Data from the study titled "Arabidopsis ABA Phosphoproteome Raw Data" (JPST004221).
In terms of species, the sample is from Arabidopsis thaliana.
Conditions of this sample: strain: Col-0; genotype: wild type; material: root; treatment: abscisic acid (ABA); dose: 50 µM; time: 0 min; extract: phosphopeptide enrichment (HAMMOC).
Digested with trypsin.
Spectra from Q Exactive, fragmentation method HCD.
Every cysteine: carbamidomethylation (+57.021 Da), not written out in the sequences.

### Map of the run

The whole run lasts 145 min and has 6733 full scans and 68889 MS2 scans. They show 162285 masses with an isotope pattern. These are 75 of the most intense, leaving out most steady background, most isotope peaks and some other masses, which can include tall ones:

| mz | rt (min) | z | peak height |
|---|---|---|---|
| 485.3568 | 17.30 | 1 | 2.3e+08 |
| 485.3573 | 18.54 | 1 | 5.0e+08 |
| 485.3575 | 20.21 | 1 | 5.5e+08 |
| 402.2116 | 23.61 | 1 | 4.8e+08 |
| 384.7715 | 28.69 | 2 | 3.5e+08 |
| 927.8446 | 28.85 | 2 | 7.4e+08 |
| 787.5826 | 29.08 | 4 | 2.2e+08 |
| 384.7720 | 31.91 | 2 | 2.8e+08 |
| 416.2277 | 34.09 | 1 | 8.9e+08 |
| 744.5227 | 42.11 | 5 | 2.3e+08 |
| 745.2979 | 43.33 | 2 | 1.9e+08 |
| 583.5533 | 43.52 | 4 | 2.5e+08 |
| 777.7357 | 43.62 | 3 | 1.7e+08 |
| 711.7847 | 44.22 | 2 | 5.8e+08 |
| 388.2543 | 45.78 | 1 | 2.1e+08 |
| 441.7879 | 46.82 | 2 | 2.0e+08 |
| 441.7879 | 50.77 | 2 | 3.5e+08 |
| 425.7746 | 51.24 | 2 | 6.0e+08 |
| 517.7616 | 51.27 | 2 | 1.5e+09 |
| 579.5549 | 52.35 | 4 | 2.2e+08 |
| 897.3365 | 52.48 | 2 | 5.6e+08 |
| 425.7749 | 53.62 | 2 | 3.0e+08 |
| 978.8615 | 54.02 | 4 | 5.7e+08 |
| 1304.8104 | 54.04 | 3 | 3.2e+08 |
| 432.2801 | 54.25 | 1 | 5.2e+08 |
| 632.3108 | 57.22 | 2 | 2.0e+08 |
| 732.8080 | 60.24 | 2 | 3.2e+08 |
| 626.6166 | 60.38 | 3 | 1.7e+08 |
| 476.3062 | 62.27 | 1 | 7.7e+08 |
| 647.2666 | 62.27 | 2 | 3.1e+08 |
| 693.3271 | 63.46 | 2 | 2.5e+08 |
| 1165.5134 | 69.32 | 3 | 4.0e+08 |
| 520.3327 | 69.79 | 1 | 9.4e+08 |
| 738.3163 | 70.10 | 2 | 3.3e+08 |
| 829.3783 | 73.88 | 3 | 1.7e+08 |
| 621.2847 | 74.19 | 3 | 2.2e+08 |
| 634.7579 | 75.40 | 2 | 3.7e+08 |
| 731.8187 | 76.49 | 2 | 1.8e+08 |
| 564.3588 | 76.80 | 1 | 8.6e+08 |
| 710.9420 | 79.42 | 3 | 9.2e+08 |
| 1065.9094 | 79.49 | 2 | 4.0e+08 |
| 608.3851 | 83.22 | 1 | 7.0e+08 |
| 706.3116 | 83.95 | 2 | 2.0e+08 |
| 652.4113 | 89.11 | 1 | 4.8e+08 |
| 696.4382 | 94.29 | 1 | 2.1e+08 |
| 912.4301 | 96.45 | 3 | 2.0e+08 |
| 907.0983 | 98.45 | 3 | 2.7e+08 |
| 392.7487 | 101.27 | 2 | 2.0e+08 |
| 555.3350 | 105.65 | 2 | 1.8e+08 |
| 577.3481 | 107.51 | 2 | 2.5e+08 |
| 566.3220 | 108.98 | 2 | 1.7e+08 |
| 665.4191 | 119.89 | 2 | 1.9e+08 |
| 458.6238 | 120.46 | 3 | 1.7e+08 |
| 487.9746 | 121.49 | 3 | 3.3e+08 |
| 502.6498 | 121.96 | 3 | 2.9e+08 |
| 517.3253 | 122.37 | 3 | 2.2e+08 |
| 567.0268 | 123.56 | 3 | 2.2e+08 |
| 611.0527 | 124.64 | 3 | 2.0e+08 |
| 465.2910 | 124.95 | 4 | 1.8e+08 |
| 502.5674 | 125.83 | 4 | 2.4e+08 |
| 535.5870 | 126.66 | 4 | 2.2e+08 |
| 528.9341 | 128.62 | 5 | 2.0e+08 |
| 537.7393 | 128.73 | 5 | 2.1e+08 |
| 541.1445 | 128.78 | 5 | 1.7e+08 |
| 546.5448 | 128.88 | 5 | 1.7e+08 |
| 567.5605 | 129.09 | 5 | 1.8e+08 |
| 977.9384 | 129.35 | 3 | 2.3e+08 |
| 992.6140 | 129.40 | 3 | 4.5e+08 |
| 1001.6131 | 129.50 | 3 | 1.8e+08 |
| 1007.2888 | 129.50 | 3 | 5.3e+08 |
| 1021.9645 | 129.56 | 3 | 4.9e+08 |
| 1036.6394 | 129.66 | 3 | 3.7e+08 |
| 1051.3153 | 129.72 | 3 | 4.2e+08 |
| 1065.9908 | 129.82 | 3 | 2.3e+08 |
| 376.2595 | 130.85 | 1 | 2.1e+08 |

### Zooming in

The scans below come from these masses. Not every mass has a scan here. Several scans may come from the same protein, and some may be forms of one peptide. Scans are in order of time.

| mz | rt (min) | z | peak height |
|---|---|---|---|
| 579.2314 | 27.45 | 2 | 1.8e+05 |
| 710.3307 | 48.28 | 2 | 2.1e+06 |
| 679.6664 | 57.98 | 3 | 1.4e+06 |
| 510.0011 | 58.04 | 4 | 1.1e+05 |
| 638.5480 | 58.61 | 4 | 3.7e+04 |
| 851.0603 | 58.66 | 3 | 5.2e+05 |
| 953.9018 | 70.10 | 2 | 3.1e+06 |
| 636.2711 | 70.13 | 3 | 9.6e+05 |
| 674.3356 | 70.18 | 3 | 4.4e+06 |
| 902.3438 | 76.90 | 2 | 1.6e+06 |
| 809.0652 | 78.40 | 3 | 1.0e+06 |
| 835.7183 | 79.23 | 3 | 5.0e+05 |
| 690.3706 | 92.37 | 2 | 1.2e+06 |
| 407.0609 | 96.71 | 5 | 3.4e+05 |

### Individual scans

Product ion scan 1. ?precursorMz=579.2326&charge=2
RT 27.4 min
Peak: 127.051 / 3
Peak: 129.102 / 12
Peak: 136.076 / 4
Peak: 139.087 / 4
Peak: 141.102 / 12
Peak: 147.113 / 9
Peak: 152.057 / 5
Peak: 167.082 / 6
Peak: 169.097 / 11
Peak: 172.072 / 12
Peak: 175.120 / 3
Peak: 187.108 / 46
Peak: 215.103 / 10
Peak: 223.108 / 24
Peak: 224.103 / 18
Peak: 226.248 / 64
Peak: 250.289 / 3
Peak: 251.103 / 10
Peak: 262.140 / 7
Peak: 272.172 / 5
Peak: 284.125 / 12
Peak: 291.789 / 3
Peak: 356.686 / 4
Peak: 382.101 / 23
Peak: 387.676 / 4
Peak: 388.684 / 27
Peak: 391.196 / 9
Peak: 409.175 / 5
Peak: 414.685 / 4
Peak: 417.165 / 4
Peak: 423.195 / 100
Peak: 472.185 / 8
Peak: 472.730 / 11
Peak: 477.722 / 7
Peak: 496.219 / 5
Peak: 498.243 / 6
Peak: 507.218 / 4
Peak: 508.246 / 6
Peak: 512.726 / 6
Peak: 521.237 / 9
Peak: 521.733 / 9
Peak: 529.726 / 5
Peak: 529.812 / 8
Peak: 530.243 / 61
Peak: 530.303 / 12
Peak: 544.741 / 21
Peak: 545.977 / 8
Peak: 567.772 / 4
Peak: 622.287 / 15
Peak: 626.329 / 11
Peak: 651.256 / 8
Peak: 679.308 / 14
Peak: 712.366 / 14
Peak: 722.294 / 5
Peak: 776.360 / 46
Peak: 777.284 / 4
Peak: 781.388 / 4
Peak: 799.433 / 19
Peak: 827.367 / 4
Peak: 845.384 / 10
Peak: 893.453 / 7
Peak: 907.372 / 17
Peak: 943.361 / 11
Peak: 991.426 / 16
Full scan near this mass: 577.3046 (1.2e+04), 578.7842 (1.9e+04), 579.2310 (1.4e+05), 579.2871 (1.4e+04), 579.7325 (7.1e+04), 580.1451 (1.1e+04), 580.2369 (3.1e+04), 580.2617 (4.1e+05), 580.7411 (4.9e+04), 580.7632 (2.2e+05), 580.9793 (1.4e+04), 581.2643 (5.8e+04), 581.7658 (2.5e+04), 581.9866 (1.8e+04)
Best hit: DVS[Phospho]PGNVM[Oxidation]DK 0.99
Annotated peaks:
| m/z | ion |
|---|---|
| 147.113 | y1 |
| 262.140 | y2 |
| 409.175 | y3 |
| 508.246 | y4 |
| 622.287 | y5 |
| 679.308 | y6 |
| 776.360 | y7 |
| 388.684 | y7 2+ |
| 943.361 | y8 |
| 472.185 | y8 2+ |
| 215.103 | b2 |
| 382.101 | b3 |
| 129.102 | y1-H2O |
| 712.366 | y7-CH4SO |
| 356.686 | y7-CH4SO 2+ |
| 845.384 | y8-H3PO4 |
| 423.195 | y8-H3PO4 2+ |
| 472.730 | y9-H3PO4 2+ |
| 284.125 | b3-H3PO4 |
| 187.108 | a2 |
| 530.243 | parent-H3PO4 2+ |
| 172.072 | int GN |

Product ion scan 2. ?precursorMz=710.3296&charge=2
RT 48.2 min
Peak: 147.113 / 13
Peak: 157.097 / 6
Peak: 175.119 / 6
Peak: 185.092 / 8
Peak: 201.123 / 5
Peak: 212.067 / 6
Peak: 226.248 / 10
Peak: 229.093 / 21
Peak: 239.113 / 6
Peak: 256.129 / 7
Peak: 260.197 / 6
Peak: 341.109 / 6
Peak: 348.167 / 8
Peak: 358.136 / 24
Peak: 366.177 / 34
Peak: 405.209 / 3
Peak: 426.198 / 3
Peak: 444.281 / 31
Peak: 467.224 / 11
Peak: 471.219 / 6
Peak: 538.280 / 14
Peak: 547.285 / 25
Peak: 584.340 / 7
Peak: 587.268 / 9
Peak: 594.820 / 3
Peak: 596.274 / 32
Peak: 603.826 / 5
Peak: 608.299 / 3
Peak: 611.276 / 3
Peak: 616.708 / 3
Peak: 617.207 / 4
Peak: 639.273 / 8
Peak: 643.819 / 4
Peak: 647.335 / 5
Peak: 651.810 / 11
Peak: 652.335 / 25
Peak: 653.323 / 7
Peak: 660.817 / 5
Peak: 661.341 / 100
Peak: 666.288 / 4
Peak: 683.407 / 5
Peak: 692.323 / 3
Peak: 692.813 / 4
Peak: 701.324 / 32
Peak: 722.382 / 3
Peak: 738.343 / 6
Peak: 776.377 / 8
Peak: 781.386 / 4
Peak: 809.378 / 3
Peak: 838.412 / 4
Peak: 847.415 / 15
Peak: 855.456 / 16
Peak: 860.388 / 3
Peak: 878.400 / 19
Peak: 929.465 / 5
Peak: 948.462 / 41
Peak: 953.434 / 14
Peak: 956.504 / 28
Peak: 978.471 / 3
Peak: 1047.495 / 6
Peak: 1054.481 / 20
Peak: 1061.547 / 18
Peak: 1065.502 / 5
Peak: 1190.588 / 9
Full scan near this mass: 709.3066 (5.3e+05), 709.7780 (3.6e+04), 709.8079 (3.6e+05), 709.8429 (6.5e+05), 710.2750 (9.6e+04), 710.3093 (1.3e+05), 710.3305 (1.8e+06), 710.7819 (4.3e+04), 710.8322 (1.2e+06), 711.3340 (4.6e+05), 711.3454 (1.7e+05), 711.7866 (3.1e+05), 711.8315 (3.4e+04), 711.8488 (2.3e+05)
Best hit: DLHTGDVAS[Phospho]PSLK 0.99
Annotated peaks:
| m/z | ion |
|---|---|
| 147.113 | y1 |
| 260.197 | y2 |
| 444.281 | y4 |
| 611.276 | y5 |
| 781.386 | y7 |
| 953.434 | y9 |
| 1054.481 | y10 |
| 596.274 | y11 2+ |
| 366.177 | b3 |
| 467.224 | b4 |
| 639.273 | b6 |
| 738.343 | b7 |
| 809.378 | b8 |
| 584.340 | y6-H3PO4 |
| 683.407 | y7-H3PO4 |
| 855.456 | y9-H3PO4 |
| 956.504 | y10-H3PO4 |
| 547.285 | y11-H3PO4 2+ |
| 587.268 | y11-H2O 2+ |
| 603.826 | y12-H3PO4 2+ |
| 348.167 | b3-H2O |
| 878.400 | b9-H3PO4 |
| 201.123 | a2 |
| 661.341 | parent-H3PO4 2+ |
| 701.324 | parent-H2O 2+ |
| 157.097 | int PS-CO |
| 185.092 | int PS |
| 239.113 | int HT |
Probable co-eluting peptide: NNEITAEEITER (2+), giving y1 175.119, b2 229.093, b3 358.136, y3 405.209, b4 471.219, y5 647.335, y6 776.377, y7 847.415, y8 948.462, y9 1061.547, y10 1190.588

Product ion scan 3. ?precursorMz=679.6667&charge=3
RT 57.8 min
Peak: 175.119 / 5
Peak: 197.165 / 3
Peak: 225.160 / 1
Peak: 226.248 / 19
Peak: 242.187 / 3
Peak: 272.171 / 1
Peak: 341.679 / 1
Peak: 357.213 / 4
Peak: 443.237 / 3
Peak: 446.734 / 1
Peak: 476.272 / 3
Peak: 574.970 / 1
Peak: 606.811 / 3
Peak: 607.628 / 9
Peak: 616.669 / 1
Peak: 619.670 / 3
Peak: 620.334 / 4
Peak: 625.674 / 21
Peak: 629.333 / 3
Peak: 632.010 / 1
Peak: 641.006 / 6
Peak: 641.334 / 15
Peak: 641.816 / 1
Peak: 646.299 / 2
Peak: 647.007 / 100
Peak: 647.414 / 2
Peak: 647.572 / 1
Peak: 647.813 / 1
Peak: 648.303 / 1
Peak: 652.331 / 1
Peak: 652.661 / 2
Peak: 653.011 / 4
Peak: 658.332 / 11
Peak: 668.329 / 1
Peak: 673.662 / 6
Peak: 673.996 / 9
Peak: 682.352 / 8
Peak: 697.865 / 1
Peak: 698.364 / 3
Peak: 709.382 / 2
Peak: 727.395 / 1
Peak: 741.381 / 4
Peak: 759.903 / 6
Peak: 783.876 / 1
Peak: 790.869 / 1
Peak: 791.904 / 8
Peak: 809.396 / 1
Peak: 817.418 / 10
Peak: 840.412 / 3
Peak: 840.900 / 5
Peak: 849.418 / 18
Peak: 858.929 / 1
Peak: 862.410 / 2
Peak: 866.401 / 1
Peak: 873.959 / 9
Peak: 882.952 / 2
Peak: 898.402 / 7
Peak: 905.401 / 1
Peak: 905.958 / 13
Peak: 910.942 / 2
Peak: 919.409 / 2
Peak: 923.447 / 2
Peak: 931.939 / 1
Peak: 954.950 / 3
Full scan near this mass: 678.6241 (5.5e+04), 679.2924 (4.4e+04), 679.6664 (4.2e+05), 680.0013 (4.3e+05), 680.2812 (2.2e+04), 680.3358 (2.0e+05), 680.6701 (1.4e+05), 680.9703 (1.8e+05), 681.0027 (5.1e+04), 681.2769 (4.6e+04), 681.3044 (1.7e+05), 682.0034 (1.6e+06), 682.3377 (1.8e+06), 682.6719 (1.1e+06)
Best hit: KLDTSLS[Phospho]M[Oxidation]NLRPPPSER 0.98
Annotated peaks:
| m/z | ion |
|---|---|
| 175.119 | y1 |
| 682.352 | y6 |
| 341.679 | y6 2+ |
| 476.272 | y8 2+ |
| 606.811 | y10 2+ |
| 840.900 | y14 2+ |
| 898.402 | y15 2+ |
| 954.950 | y16 2+ |
| 242.187 | b2 |
| 357.213 | b3 |
| 931.939 | b16 2+ |
| 697.865 | y12-H3PO4 2+ |
| 741.381 | y13-H3PO4 2+ |
| 791.904 | y14-H3PO4 2+ |
| 849.418 | y15-H3PO4 2+ |
| 866.401 | y15-CH4SO 2+ |
| 905.958 | y16-H3PO4 2+ |
| 225.160 | b2-NH3 |
| 727.395 | b7-H3PO4 |
| 629.333 | b11-H3PO4 2+ |
| 882.952 | b16-H3PO4 2+ |
| 647.007 | parent-H3PO4 3+ |
| 658.332 | parent-CH4SO 3+ |
| 673.662 | parent-H2O 3+ |
| 673.996 | parent-NH3 3+ |

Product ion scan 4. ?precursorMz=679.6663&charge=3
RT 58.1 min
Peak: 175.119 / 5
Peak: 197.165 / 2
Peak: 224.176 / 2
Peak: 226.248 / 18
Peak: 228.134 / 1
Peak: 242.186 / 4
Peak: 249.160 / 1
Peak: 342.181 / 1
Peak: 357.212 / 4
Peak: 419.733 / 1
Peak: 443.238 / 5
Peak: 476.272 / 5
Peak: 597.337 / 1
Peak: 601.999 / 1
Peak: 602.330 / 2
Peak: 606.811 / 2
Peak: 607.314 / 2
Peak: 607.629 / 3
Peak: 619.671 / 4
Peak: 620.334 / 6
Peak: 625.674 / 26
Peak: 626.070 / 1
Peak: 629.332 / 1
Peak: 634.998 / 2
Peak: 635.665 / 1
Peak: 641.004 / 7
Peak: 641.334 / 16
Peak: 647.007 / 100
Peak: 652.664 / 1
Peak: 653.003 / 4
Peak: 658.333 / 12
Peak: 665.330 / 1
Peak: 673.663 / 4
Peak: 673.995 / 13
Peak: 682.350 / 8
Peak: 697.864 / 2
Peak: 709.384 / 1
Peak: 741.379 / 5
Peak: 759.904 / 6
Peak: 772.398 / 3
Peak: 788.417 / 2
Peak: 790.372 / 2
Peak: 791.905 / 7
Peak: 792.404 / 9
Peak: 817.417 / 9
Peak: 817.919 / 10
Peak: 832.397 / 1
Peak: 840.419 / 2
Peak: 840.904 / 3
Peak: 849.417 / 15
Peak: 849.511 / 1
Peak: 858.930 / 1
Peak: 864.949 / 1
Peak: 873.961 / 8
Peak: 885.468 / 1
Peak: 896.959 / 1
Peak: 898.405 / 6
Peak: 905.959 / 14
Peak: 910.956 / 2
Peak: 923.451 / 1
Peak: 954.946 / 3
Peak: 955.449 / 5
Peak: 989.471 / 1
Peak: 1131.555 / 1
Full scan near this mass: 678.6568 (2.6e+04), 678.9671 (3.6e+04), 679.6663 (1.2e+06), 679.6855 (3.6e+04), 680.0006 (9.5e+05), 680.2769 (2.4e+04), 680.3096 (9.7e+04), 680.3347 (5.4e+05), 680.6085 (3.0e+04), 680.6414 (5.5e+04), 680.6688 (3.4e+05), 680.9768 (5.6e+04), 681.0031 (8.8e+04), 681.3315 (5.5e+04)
Same precursor as scan 3 and at about the same time. The peaks in common include scan 3's b2, b3, y1, y6, y8 2+, y10 2+, y15 2+ and y16 2+.
Best hit: KLDTSLS[Phospho]M[Oxidation]NLRPPPSER 0.90 or KLDTS[Phospho]LSM[Oxidation]NLRPPPSER 0.10
Too few site-determining ions to place the modification firmly.
Annotated peaks for the leading candidate:
| m/z | ion |
|---|---|
| 175.119 | y1 |
| 682.350 | y6 |
| 419.733 | y7 2+ |
| 476.272 | y8 2+ |
| 606.811 | y10 2+ |
| 790.372 | y13 2+ |
| 898.405 | y15 2+ |
| 954.946 | y16 2+ |
| 242.186 | b2 |
| 357.212 | b3 |
| 665.330 | y6-NH3 |
| 697.864 | y12-H3PO4 2+ |
| 741.379 | y13-H3PO4 2+ |
| 791.905 | y14-H3PO4 2+ |
| 849.417 | y15-H3PO4 2+ |
| 905.959 | y16-H3PO4 2+ |
| 224.176 | b2-H2O |
| 629.332 | b11-H3PO4 2+ |
| 647.007 | parent-H3PO4 3+ |
| 658.333 | parent-CH4SO 3+ |
| 673.663 | parent-H2O 3+ |
| 673.995 | parent-NH3 3+ |
| 228.134 | int NL |
| 607.314 | y10 2+ M+1 |
| 792.404 | y14-H3PO4 2+ M+1 |
| 955.449 | y16 2+ M+1 |

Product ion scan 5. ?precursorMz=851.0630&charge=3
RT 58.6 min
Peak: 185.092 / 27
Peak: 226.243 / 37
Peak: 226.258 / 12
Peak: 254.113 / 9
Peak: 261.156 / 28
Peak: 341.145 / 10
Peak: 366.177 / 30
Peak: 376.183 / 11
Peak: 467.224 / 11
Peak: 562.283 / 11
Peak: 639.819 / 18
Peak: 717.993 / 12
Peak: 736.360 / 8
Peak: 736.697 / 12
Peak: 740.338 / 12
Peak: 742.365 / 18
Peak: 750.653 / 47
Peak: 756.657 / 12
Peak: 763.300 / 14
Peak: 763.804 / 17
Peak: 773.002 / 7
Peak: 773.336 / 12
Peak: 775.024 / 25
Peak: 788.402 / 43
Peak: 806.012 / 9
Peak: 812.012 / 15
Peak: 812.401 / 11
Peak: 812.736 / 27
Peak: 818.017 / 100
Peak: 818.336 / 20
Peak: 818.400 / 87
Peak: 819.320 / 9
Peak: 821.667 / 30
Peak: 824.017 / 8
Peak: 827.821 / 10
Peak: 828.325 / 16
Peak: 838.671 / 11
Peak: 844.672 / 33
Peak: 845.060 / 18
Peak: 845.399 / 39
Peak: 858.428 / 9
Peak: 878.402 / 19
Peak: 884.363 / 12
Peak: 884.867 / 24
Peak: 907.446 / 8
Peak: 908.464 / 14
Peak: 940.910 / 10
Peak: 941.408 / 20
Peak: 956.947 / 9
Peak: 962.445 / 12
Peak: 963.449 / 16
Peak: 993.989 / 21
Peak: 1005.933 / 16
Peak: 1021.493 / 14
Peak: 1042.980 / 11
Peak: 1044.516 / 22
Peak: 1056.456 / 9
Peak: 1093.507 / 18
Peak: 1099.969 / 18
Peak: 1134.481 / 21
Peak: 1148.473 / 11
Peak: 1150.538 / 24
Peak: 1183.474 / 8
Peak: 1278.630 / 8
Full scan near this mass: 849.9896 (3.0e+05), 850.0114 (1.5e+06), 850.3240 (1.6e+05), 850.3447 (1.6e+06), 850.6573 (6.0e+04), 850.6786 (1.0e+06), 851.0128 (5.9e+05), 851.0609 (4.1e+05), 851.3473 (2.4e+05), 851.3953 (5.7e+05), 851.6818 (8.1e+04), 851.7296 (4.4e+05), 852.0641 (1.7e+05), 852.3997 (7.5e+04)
Relative to scan 2, the neutral mass is about 1131.52 Da heavier. Recurring here: scan 2's b3 and b4. Shifted by that mass: scan 2's y1 to 1278.630 (y11 here).
Best hit: DLHTGDVAS[Phospho]PSLKENSSQLESTR 0.90
Annotated peaks:
| m/z | ion |
|---|---|
| 907.446 | y8 |
| 1021.493 | y9 |
| 1150.538 | y10 |
| 1278.630 | y11 |
| 639.819 | y11 2+ |
| 788.402 | y14 2+ |
| 956.947 | y17 2+ |
| 1042.980 | y19 2+ |
| 1093.507 | y20 2+ |
| 775.024 | y21 3+ |
| 366.177 | b3 |
| 467.224 | b4 |
| 858.428 | y16-H3PO4 2+ |
| 993.989 | y19-H3PO4 2+ |
| 1044.516 | y20-H3PO4 2+ |
| 878.402 | b9-H3PO4 |
| 818.400 | parent-H3PO4 3+ |
| 845.060 | parent-H2O 3+ |
| 845.399 | parent-H2O 3+ M+1 |

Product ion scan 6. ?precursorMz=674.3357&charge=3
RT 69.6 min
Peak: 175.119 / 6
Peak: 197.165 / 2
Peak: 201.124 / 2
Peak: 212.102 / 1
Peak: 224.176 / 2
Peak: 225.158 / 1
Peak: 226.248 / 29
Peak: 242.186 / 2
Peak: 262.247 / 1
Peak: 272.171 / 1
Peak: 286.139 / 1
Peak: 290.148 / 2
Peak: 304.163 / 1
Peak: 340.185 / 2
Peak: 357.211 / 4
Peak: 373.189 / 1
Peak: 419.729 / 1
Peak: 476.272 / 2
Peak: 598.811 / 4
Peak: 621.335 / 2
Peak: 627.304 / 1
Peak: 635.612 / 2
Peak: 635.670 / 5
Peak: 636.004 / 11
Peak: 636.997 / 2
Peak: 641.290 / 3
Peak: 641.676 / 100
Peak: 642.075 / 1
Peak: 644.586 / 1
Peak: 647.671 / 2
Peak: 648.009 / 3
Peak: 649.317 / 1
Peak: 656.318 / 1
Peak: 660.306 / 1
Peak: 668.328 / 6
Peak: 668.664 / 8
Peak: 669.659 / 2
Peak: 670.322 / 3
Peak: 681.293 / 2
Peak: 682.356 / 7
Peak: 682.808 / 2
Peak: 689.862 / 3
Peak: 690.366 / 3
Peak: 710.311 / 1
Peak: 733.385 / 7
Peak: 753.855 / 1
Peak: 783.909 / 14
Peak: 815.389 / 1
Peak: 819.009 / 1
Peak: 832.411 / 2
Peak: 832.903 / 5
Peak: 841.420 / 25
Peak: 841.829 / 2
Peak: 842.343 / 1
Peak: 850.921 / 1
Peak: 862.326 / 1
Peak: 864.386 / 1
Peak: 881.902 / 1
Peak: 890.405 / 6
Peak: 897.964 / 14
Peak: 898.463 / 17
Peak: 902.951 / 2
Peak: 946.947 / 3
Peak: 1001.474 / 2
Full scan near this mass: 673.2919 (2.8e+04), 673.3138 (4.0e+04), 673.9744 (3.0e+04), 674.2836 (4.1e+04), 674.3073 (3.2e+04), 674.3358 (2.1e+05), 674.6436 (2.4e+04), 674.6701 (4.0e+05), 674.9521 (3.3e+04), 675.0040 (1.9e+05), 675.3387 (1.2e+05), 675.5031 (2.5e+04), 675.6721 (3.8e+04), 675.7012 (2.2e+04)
Against scan 4, the neutral mass is about 15.99 Da lighter. The peaks in common include scan 4's b2, b3, y1, y6, y7 2+ and y8 2+. Moved by the same mass, divided by the ion's charge: that scan's y10 2+ to 598.811, y15 2+ to 890.405, y16 2+ to 946.947.
Best hit: KLDTSLS[Phospho]MNLRPPPSER 0.85 or KLDTS[Phospho]LSMNLRPPPSER 0.15
Too few site-determining ions to place the modification firmly.
Annotated peaks for the leading candidate:
| m/z | ion |
|---|---|
| 175.119 | y1 |
| 304.163 | y2 |
| 682.356 | y6 |
| 419.729 | y7 2+ |
| 476.272 | y8 2+ |
| 598.811 | y10 2+ |
| 832.903 | y14 2+ |
| 890.405 | y15 2+ |
| 946.947 | y16 2+ |
| 242.186 | b2 |
| 357.211 | b3 |
| 670.322 | b11 2+ |
| 373.189 | y3-H2O |
| 689.862 | y12-H3PO4 2+ |
| 733.385 | y13-H3PO4 2+ |
| 783.909 | y14-H3PO4 2+ |
| 841.420 | y15-H3PO4 2+ |
| 881.902 | y15-NH3 2+ |
| 897.964 | y16-H3PO4 2+ |
| 224.176 | b2-H2O |
| 225.158 | b2-NH3 |
| 340.185 | b3-NH3 |
| 621.335 | b11-H3PO4 2+ |
| 850.921 | b15-NH3 2+ |
| 641.676 | parent-H3PO4 3+ |
| 668.328 | parent-H2O 3+ |
| 668.664 | parent-NH3 3+ |
| 201.124 | int SL |
| 690.366 | y12-H3PO4 2+ M+1 |
| 898.463 | y16-H3PO4 2+ M+1 |

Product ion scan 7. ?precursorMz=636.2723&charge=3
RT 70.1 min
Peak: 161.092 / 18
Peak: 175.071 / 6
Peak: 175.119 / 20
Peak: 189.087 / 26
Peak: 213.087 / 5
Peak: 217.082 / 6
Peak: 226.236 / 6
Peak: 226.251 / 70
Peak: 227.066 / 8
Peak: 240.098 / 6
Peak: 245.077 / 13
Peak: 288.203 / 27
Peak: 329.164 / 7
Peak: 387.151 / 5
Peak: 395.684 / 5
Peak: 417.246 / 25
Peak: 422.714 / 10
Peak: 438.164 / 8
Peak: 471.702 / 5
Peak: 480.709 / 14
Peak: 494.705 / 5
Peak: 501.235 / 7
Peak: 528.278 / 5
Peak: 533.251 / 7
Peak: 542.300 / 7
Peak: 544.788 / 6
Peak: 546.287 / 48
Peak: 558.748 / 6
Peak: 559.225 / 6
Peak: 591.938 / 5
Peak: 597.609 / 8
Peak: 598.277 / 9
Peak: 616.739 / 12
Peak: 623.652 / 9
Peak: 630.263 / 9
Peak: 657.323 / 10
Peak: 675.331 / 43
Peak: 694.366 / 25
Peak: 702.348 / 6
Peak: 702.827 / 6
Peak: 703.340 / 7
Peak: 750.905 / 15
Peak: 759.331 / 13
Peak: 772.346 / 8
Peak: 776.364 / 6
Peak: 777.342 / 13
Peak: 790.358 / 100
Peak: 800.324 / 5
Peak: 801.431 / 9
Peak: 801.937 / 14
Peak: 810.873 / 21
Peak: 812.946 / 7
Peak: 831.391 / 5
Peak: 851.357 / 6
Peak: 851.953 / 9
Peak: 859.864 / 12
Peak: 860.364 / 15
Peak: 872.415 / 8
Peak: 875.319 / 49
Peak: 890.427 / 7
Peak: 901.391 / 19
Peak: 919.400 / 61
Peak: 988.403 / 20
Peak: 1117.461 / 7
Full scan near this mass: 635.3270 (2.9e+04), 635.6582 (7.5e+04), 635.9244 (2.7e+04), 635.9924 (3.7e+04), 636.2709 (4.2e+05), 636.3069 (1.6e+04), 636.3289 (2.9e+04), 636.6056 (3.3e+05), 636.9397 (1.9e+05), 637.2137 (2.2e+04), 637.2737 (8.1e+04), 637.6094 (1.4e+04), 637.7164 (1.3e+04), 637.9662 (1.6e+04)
Best hit: STS[Phospho]FKDEIEDEEELR 0.99
Annotated peaks:
| m/z | ion |
|---|---|
| 175.119 | y1 |
| 288.203 | y2 |
| 417.246 | y3 |
| 546.287 | y4 |
| 675.331 | y5 |
| 790.358 | y6 |
| 395.684 | y6 2+ |
| 919.400 | y7 |
| 702.827 | y11 2+ |
| 776.364 | y12 2+ |
| 859.864 | y13 2+ |
| 189.087 | b2 |
| 875.319 | b7 |
| 438.164 | b7 2+ |
| 988.403 | b8 |
| 494.705 | b8 2+ |
| 559.225 | b9 2+ |
| 616.739 | b10 2+ |
| 528.278 | y4-H2O |
| 657.323 | y5-H2O |
| 329.164 | y5-H2O 2+ |
| 772.346 | y6-H2O |
| 901.391 | y7-H2O |
| 810.873 | y13-H3PO4 2+ |
| 777.342 | b7-H3PO4 |
| 890.427 | b8-H3PO4 |
| 161.092 | a2 |
| 630.263 | parent-H2O 3+ |
| 217.082 | int DE-CO |
| 227.066 | int DE-H2O |
| 245.077 | int DE |
| 860.364 | y13 2+ M+1 |

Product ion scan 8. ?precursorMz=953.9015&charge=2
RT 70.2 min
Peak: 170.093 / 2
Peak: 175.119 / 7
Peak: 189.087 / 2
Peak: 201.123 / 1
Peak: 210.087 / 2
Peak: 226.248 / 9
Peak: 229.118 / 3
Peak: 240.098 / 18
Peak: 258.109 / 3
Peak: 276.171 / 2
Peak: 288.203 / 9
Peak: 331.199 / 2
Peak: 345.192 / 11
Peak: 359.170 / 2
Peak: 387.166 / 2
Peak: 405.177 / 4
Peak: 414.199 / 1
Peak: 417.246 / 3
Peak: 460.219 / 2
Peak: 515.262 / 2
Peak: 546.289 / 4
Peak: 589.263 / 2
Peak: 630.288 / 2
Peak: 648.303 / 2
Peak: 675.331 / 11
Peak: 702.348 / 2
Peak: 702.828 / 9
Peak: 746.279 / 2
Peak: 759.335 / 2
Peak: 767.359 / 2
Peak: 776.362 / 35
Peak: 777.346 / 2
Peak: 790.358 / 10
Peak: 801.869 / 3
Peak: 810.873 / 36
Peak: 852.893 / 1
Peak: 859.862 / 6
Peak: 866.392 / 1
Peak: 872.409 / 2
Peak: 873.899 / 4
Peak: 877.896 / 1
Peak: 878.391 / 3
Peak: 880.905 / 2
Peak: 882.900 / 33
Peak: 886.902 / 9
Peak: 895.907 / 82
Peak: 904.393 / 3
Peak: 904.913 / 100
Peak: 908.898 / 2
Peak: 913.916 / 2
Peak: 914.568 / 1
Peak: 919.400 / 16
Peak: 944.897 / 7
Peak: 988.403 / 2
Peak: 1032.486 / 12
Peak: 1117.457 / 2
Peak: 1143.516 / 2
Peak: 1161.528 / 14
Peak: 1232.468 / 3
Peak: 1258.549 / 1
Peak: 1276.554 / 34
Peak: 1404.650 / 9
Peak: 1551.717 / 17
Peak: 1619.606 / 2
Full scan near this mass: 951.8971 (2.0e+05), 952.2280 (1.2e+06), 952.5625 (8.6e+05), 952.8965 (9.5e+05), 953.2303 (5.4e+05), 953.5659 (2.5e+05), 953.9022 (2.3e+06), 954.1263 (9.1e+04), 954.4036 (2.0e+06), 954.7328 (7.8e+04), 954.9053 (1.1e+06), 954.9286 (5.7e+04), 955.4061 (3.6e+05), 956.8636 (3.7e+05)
The same neutral mass as scan 7, in a different charge state and at about the same time. Recurring here: scan 7's y3, y4, y5, y6, y7, y11 2+, y12 2+ and y13 2+.
Best hit: STS[Phospho]FKDEIEDEEELR 0.99
Annotated peaks:
| m/z | ion |
|---|---|
| 175.119 | y1 |
| 288.203 | y2 |
| 417.246 | y3 |
| 546.289 | y4 |
| 675.331 | y5 |
| 790.358 | y6 |
| 919.400 | y7 |
| 1032.486 | y8 |
| 1161.528 | y9 |
| 1276.554 | y10 |
| 1404.650 | y11 |
| 702.828 | y11 2+ |
| 1551.717 | y12 |
| 776.362 | y12 2+ |
| 859.862 | y13 2+ |
| 189.087 | b2 |
| 746.279 | b6 |
| 988.403 | b8 |
| 1232.468 | b10 |
| 1619.606 | b13 |
| 1143.516 | y9-H2O |
| 1258.549 | y10-H2O |
| 767.359 | y12-H2O 2+ |
| 810.873 | y13-H3PO4 2+ |
| 258.109 | b3-H3PO4 |
| 405.177 | b4-H3PO4 |
| 648.303 | b6-H3PO4 |
| 777.346 | b7-H3PO4 |
| 904.913 | parent-H3PO4 2+ |
| 944.897 | parent-H2O 2+ |
| 276.171 | int FK |

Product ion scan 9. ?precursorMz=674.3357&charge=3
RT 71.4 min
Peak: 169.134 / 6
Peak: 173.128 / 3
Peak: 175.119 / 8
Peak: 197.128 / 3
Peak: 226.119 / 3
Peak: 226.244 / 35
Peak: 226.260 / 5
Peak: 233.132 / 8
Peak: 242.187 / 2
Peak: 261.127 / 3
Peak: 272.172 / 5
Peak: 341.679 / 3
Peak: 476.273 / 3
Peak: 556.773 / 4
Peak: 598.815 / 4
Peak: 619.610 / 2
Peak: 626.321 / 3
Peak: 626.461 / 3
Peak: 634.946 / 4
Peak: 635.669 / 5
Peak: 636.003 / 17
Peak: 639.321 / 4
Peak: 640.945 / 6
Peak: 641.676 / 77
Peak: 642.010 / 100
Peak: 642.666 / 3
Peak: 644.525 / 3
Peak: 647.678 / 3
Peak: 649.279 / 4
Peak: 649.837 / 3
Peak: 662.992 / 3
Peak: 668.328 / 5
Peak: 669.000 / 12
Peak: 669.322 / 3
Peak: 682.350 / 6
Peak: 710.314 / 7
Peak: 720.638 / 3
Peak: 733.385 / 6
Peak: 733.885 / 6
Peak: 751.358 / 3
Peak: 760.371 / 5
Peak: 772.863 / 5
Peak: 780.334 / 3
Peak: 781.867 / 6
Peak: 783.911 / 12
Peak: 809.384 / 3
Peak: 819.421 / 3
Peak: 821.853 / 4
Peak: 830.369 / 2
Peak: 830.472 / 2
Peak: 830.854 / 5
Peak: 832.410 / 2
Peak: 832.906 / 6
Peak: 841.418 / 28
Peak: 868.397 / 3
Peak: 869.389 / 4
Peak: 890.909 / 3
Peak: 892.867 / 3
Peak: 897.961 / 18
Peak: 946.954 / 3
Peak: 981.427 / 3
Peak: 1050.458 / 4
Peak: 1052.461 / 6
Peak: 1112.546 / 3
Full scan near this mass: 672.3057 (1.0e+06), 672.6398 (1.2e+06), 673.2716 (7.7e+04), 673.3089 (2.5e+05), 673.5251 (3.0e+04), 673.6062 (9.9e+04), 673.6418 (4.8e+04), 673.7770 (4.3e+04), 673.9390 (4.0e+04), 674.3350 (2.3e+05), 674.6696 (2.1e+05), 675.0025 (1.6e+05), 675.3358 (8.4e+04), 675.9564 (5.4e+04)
Same precursor as scan 6, but 2 min later. A modification may sit on another residue here, which would move the fragments between the two sites. Recurring here: that scan's b2, y1, y6, y8 2+, y10 2+ and y16 2+.
Best hit: KLDTS[Phospho]LSMNLRPPPSER 0.50 or KLDTSLS[Phospho]MNLRPPPSER 0.45
Too few site-determining ions to place the modification firmly.
Annotated peaks for the leading candidate:
| m/z | ion |
|---|---|
| 175.119 | y1 |
| 682.350 | y6 |
| 341.679 | y6 2+ |
| 476.273 | y8 2+ |
| 598.815 | y10 2+ |
| 946.954 | y16 2+ |
| 242.187 | b2 |
| 733.385 | y13-H3PO4 2+ |
| 783.911 | y14-H3PO4 2+ |
| 841.418 | y15-H3PO4 2+ |
| 897.961 | y16-H3PO4 2+ |
| 641.676 | parent-H3PO4 3+ |
| 668.328 | parent-H2O 3+ |
| 642.010 | parent-H3PO4 3+ M+1 |
| 733.885 | y13-H3PO4 2+ M+1 |

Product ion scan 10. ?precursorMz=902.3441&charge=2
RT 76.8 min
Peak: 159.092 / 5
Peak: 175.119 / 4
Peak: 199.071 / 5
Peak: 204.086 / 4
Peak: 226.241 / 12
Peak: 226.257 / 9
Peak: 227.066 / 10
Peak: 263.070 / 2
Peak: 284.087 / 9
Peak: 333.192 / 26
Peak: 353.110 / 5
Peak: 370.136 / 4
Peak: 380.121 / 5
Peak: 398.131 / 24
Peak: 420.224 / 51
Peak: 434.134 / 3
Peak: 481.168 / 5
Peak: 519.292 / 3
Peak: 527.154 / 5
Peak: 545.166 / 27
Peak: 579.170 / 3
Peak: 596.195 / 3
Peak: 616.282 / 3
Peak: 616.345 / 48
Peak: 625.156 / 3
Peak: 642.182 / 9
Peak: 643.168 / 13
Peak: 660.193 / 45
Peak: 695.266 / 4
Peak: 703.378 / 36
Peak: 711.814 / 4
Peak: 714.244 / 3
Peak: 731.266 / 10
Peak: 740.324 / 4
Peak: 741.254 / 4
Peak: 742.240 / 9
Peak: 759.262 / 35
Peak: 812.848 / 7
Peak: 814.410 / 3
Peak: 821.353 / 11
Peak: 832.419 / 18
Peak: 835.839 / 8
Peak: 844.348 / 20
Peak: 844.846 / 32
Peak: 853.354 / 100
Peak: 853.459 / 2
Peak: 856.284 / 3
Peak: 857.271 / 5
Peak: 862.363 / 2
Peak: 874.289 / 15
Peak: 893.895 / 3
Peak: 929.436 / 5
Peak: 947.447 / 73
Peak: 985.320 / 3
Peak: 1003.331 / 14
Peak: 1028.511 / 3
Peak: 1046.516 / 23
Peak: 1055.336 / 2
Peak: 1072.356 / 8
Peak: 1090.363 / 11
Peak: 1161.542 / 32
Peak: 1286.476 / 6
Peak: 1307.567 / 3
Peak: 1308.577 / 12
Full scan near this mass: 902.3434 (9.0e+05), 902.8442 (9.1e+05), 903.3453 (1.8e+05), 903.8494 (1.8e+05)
Best hit: [Acetyl]-S[Phospho]DGNM[Oxidation]DVDESPVSWK 0.99
Annotated peaks:
| m/z | ion |
|---|---|
| 333.192 | y2 |
| 420.224 | y3 |
| 519.292 | y4 |
| 616.345 | y5 |
| 703.378 | y6 |
| 832.419 | y7 |
| 947.447 | y8 |
| 1046.516 | y9 |
| 1161.542 | y10 |
| 1308.577 | y11 |
| 711.814 | y12 2+ |
| 740.324 | y13 2+ |
| 814.410 | y7-H2O |
| 929.436 | y8-H2O |
| 1028.511 | y9-H2O |
| 227.066 | b2-H3PO4 |
| 284.087 | b3-H3PO4 |
| 398.131 | b4-H3PO4 |
| 545.166 | b5-H3PO4 |
| 660.193 | b6-H3PO4 |
| 759.262 | b7-H3PO4 |
| 874.289 | b8-H3PO4 |
| 1003.331 | b9-H3PO4 |
| 1090.363 | b10-H3PO4 |
| 1286.476 | b12-H3PO4 |
| 853.354 | parent-H3PO4 2+ |
| 263.070 | int M[Oxidation]D |
| 434.134 | int DGNM[Oxidation] |
| 159.092 | W immonium |

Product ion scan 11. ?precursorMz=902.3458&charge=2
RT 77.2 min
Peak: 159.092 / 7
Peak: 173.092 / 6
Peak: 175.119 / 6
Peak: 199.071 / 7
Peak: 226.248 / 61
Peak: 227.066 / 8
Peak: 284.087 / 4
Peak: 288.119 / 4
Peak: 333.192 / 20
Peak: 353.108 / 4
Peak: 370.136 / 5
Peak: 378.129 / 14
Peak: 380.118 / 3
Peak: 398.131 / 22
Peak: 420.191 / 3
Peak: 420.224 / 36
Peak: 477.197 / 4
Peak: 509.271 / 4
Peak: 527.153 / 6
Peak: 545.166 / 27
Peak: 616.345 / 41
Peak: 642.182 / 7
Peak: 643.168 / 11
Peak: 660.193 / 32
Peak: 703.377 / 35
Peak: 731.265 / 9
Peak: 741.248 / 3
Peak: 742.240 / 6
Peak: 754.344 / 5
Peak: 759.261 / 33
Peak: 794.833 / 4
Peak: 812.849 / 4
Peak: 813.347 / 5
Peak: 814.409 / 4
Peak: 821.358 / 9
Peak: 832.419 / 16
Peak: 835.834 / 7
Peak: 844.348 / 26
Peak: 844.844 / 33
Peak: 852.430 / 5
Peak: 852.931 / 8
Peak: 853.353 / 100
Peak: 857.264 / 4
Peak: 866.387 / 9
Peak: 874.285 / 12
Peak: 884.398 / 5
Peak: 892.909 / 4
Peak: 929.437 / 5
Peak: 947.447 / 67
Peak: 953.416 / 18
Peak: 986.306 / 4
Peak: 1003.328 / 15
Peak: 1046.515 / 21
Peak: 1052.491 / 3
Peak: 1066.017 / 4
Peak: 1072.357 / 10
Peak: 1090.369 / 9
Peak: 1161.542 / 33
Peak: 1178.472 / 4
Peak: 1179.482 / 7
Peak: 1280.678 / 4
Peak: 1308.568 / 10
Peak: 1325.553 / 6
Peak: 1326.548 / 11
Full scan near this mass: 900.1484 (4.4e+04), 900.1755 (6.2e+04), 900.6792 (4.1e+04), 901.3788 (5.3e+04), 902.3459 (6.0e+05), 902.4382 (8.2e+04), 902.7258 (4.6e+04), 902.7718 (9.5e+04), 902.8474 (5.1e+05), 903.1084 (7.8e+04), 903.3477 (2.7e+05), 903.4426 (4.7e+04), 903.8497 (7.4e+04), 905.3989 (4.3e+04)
Same precursor as scan 10 and at about the same time. Shared peaks include scan 10's y3, y5, y6, y7, y8, y9, y10 and y11.
Best hit: [Acetyl]-S[Phospho]DGNM[Oxidation]DVDESPVSWK 0.99
Annotated peaks:
| m/z | ion |
|---|---|
| 333.192 | y2 |
| 420.224 | y3 |
| 616.345 | y5 |
| 703.377 | y6 |
| 832.419 | y7 |
| 947.447 | y8 |
| 1046.515 | y9 |
| 1161.542 | y10 |
| 1308.568 | y11 |
| 814.409 | y7-H2O |
| 929.437 | y8-H2O |
| 227.066 | b2-H3PO4 |
| 284.087 | b3-H3PO4 |
| 398.131 | b4-H3PO4 |
| 545.166 | b5-H3PO4 |
| 660.193 | b6-H3PO4 |
| 759.261 | b7-H3PO4 |
| 874.285 | b8-H3PO4 |
| 1003.328 | b9-H3PO4 |
| 1090.369 | b10-H3PO4 |
| 853.353 | parent-H3PO4 2+ |
| 159.092 | W immonium |

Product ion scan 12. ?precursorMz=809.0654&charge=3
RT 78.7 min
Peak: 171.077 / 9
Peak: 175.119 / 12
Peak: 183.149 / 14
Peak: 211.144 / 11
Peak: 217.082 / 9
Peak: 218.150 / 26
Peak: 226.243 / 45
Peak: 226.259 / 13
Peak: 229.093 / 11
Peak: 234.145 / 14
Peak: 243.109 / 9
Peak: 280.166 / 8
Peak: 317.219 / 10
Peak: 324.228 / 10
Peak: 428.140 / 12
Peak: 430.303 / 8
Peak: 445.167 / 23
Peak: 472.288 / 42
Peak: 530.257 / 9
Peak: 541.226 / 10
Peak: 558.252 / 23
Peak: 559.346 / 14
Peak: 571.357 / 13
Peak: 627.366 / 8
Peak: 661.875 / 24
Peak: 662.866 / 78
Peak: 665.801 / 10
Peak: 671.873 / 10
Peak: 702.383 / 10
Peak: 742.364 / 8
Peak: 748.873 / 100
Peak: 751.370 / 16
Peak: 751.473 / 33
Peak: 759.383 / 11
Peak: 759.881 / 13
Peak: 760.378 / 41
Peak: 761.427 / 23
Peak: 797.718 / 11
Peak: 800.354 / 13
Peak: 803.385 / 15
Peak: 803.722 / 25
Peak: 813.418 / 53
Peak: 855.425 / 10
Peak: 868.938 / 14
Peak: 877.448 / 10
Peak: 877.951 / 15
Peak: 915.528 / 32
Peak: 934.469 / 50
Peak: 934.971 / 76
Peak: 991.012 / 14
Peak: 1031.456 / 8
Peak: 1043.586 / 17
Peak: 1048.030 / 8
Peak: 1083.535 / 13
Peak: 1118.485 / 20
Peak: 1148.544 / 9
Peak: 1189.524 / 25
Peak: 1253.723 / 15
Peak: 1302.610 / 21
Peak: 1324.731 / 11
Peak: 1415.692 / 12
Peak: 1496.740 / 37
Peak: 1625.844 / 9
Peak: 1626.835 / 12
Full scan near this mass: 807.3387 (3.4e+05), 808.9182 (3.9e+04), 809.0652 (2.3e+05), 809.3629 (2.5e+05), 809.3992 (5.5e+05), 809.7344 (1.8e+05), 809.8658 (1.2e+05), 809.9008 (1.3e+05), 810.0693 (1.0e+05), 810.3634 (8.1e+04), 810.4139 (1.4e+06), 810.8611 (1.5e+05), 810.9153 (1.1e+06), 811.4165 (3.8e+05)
Best hit: TDNNINQPIILASNDFHQENK 0.99
Annotated peaks:
| m/z | ion |
|---|---|
| 1031.456 | y8 |
| 1118.485 | y9 |
| 1189.524 | y10 |
| 1302.610 | y11 |
| 1415.692 | y12 |
| 813.418 | y14 2+ |
| 877.448 | y15 2+ |
| 934.469 | y16 2+ |
| 991.012 | y17 2+ |
| 1048.030 | y18 2+ |
| 217.082 | b2 |
| 445.167 | b4 |
| 558.252 | b5 |
| 800.354 | b7 |
| 868.938 | y15-NH3 2+ |
| 428.140 | b4-NH3 |
| 541.226 | b5-NH3 |
| 530.257 | a5 |
| 803.385 | parent-NH3 3+ |
| 324.228 | int PII |
| 803.722 | parent-NH3 3+ M+1 |
| 877.951 | y15 2+ M+1 |
| 934.971 | y16 2+ M+1 |

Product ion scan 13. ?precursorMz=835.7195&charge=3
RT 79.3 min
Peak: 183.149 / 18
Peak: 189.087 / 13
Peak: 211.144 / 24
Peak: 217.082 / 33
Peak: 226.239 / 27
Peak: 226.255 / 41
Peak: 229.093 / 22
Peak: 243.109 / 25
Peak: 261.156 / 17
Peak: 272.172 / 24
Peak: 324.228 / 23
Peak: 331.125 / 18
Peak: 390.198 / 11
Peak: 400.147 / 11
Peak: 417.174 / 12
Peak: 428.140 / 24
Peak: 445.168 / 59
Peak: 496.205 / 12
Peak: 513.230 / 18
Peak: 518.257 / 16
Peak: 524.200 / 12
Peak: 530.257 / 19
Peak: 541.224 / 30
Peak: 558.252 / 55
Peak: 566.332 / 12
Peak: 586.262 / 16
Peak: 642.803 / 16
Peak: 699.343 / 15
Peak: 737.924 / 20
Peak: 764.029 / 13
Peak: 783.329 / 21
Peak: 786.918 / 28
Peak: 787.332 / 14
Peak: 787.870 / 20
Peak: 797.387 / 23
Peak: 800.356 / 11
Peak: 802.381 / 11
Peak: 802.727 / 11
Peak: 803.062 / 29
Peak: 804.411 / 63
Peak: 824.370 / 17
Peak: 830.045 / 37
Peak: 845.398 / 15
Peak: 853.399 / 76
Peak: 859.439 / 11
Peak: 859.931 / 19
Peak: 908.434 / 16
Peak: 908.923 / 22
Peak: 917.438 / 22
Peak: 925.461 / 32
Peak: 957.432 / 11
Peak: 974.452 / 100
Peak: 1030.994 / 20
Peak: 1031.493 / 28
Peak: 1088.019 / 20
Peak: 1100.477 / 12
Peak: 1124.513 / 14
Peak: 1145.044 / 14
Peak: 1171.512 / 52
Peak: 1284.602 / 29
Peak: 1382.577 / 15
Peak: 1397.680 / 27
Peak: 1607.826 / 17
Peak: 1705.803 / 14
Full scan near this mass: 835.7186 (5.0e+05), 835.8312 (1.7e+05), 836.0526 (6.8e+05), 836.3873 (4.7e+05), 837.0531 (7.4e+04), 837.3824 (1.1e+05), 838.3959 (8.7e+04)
Compared with scan 12, this peptide measures about 79.96 Da heavier. The peaks in common include scan 12's b2, b4, b5 and b7. Moved by the same mass, divided by the ion's charge: that scan's y11 to 1382.577, y14 2+ to 853.399, y15 2+ to 917.438, y16 2+ to 974.452, y17 2+ to 1030.994.
Best hit: TDNNINQPIILAS[Phospho]NDFHQENK 0.99
Annotated peaks:
| m/z | ion |
|---|---|
| 261.156 | y2 |
| 390.198 | y3 |
| 518.257 | y4 |
| 802.381 | y6 |
| 1382.577 | y11 |
| 1705.803 | y14 |
| 853.399 | y14 2+ |
| 917.438 | y15 2+ |
| 974.452 | y16 2+ |
| 1030.994 | y17 2+ |
| 1088.019 | y18 2+ |
| 1145.044 | y19 2+ |
| 217.082 | b2 |
| 331.125 | b3 |
| 445.168 | b4 |
| 558.252 | b5 |
| 800.356 | b7 |
| 1100.477 | y9-H3PO4 |
| 1171.512 | y10-H3PO4 |
| 586.262 | y10-H3PO4 2+ |
| 1284.602 | y11-H3PO4 |
| 642.803 | y11-H3PO4 2+ |
| 1397.680 | y12-H3PO4 |
| 699.343 | y12-H3PO4 2+ |
| 1607.826 | y14-H3PO4 |
| 804.411 | y14-H3PO4 2+ |
| 908.434 | y15-H2O 2+ |
| 908.923 | y15-NH3 2+ |
| 925.461 | y16-H3PO4 2+ |
| 428.140 | b4-NH3 |
| 541.224 | b5-NH3 |
| 783.329 | b7-NH3 |
| 189.087 | a2 |
| 417.174 | a4 |
| 530.257 | a5 |
| 803.062 | parent-H3PO4 3+ |
| 830.045 | parent-NH3 3+ |
| 183.149 | int PI-CO |
| 211.144 | int PI |
| 229.093 | int NN |
| 243.109 | int NQ |
| 324.228 | int PII |
| 1031.493 | y17 2+ M+1 |

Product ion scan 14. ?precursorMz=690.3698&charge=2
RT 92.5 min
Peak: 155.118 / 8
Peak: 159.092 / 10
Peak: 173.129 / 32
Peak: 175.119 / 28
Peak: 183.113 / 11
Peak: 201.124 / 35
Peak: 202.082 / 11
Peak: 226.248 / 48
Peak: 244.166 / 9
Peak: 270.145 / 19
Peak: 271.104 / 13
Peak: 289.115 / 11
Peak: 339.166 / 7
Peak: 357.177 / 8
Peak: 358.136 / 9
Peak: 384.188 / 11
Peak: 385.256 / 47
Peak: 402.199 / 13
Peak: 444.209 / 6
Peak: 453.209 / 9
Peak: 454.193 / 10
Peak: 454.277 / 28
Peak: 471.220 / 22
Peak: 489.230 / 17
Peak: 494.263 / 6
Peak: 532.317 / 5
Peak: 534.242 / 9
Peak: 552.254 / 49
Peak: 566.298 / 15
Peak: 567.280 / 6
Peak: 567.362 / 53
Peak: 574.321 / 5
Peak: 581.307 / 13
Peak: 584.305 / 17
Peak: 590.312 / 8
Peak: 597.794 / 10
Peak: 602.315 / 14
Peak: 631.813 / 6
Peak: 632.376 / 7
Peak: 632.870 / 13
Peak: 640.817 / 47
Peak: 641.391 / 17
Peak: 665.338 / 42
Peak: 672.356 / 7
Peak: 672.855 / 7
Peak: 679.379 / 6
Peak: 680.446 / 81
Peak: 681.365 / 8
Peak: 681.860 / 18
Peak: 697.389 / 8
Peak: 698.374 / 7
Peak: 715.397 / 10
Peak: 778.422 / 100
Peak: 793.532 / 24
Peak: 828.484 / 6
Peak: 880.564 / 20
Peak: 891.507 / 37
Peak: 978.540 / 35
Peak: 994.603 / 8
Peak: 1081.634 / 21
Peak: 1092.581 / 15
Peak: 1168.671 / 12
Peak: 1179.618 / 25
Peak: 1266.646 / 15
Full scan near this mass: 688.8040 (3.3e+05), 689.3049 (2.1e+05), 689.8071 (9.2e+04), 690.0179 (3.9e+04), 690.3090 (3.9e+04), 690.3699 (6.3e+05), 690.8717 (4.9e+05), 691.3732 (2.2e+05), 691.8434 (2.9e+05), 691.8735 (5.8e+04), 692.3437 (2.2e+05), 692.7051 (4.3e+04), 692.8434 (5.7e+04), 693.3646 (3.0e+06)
Best hit: LSSNSILLS[Phospho]PIR 0.99
Annotated peaks:
| m/z | ion |
|---|---|
| 175.119 | y1 |
| 385.256 | y3 |
| 552.254 | y4 |
| 665.338 | y5 |
| 778.422 | y6 |
| 891.507 | y7 |
| 978.540 | y8 |
| 1092.581 | y9 |
| 1179.618 | y10 |
| 590.312 | y10 2+ |
| 1266.646 | y11 |
| 201.124 | b2 |
| 402.199 | b4 |
| 489.230 | b5 |
| 602.315 | b6 |
| 715.397 | b7 |
| 828.484 | b8 |
| 454.277 | y4-H3PO4 |
| 534.242 | y4-H2O |
| 567.362 | y5-H3PO4 |
| 680.446 | y6-H3PO4 |
| 793.532 | y7-H3PO4 |
| 880.564 | y8-H3PO4 |
| 994.603 | y9-H3PO4 |
| 1081.634 | y10-H3PO4 |
| 581.307 | y10-H2O 2+ |
| 1168.671 | y11-H3PO4 |
| 183.113 | b2-H2O |
| 270.145 | b3-H2O |
| 384.188 | b4-H2O |
| 471.220 | b5-H2O |
| 584.305 | b6-H2O |
| 697.389 | b7-H2O |
| 698.374 | b7-NH3 |
| 173.129 | a2 |
| 574.321 | a6 |
| 681.365 | parent-H2O 2+ |
| 681.860 | parent-NH3 2+ |
| 202.082 | int SN |
| 271.104 | int SSN-H2O |
| 289.115 | int SSN |

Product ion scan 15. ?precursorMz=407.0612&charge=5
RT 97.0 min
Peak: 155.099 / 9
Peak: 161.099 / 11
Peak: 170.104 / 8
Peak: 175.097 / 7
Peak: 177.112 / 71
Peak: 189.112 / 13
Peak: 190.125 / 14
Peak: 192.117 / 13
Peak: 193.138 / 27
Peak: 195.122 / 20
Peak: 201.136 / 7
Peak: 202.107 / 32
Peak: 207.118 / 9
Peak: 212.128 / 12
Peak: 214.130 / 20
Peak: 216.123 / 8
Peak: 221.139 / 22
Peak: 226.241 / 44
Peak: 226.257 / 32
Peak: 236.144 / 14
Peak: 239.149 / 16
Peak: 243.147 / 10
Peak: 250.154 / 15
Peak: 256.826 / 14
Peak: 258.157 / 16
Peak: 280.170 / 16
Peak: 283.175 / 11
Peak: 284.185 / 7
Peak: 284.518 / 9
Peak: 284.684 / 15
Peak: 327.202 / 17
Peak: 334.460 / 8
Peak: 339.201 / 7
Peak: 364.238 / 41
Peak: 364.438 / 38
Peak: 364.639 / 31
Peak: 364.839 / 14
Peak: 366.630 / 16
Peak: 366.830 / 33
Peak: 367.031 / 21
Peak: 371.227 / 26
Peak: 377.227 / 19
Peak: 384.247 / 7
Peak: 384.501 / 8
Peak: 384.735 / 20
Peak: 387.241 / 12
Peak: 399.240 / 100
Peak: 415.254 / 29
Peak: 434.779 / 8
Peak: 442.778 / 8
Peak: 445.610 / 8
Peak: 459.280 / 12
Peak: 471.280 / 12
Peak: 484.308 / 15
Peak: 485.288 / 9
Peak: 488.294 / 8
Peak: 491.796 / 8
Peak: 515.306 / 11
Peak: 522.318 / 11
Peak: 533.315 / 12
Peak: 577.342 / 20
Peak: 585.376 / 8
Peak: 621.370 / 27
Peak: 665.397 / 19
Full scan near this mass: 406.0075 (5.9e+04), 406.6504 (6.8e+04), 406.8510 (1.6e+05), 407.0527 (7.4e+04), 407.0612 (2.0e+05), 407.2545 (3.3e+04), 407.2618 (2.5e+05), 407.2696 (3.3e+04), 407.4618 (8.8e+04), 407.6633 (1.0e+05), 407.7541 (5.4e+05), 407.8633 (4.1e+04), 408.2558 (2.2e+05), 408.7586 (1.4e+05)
Best hit: unknown

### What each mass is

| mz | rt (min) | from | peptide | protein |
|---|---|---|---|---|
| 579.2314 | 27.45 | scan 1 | DVS[Phospho]PGNVM[Oxidation]DK | RRP6L2 |
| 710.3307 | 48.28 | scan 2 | DLHTGDVAS[Phospho]PSLK | RRP6L2 |
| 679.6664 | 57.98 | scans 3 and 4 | KLDTSLS[Phospho]M[Oxidation]NLRPPPSER | SRF7 |
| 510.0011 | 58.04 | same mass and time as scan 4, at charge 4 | KLDTSLS[Phospho]M[Oxidation]NLRPPPSER (site uncertain) | SRF7 |
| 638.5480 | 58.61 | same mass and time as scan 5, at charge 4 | DLHTGDVAS[Phospho]PSLKENSSQLESTR | RRP6L2 |
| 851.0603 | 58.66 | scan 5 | DLHTGDVAS[Phospho]PSLKENSSQLESTR | RRP6L2 |
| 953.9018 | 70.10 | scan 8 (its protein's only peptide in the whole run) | STS[Phospho]FKDEIEDEEELR | ABCG32 (rests on one peptide) |
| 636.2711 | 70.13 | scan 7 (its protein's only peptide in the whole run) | STS[Phospho]FKDEIEDEEELR | ABCG32 (rests on one peptide) |
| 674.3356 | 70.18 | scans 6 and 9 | KLDTSLS[Phospho]MNLRPPPSER (site uncertain) | SRF7 |
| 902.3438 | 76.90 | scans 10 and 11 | [Acetyl]-S[Phospho]DGNM[Oxidation]DVDESPVSWK | RRP6L2 |
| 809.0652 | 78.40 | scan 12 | TDNNINQPIILASNDFHQENK | SRF7 |
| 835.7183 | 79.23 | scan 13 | TDNNINQPIILAS[Phospho]NDFHQENK | SRF7 |
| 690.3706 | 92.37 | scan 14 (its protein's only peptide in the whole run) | LSSNSILLS[Phospho]PIR | hypothetical protein (A0A7G2EEQ7) (rests on one peptide) |
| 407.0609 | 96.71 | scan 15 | unassigned | - |

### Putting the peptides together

- Scans 1, 2, 5, 10 and 11: 4 peptides of Protein RRP6-like 2 (RRP6L2, A9LLI7). These scans cover residues 2-16, 568-577 and 587-609 of its 870 residues.
- Scans 3, 4, 6, 9, 12 and 13: 2 peptides of Protein STRUBBELIG-RECEPTOR FAMILY 7 (SRF7, Q9LUL4). These scans cover residues 328-348 and 360-376 of its 717 residues.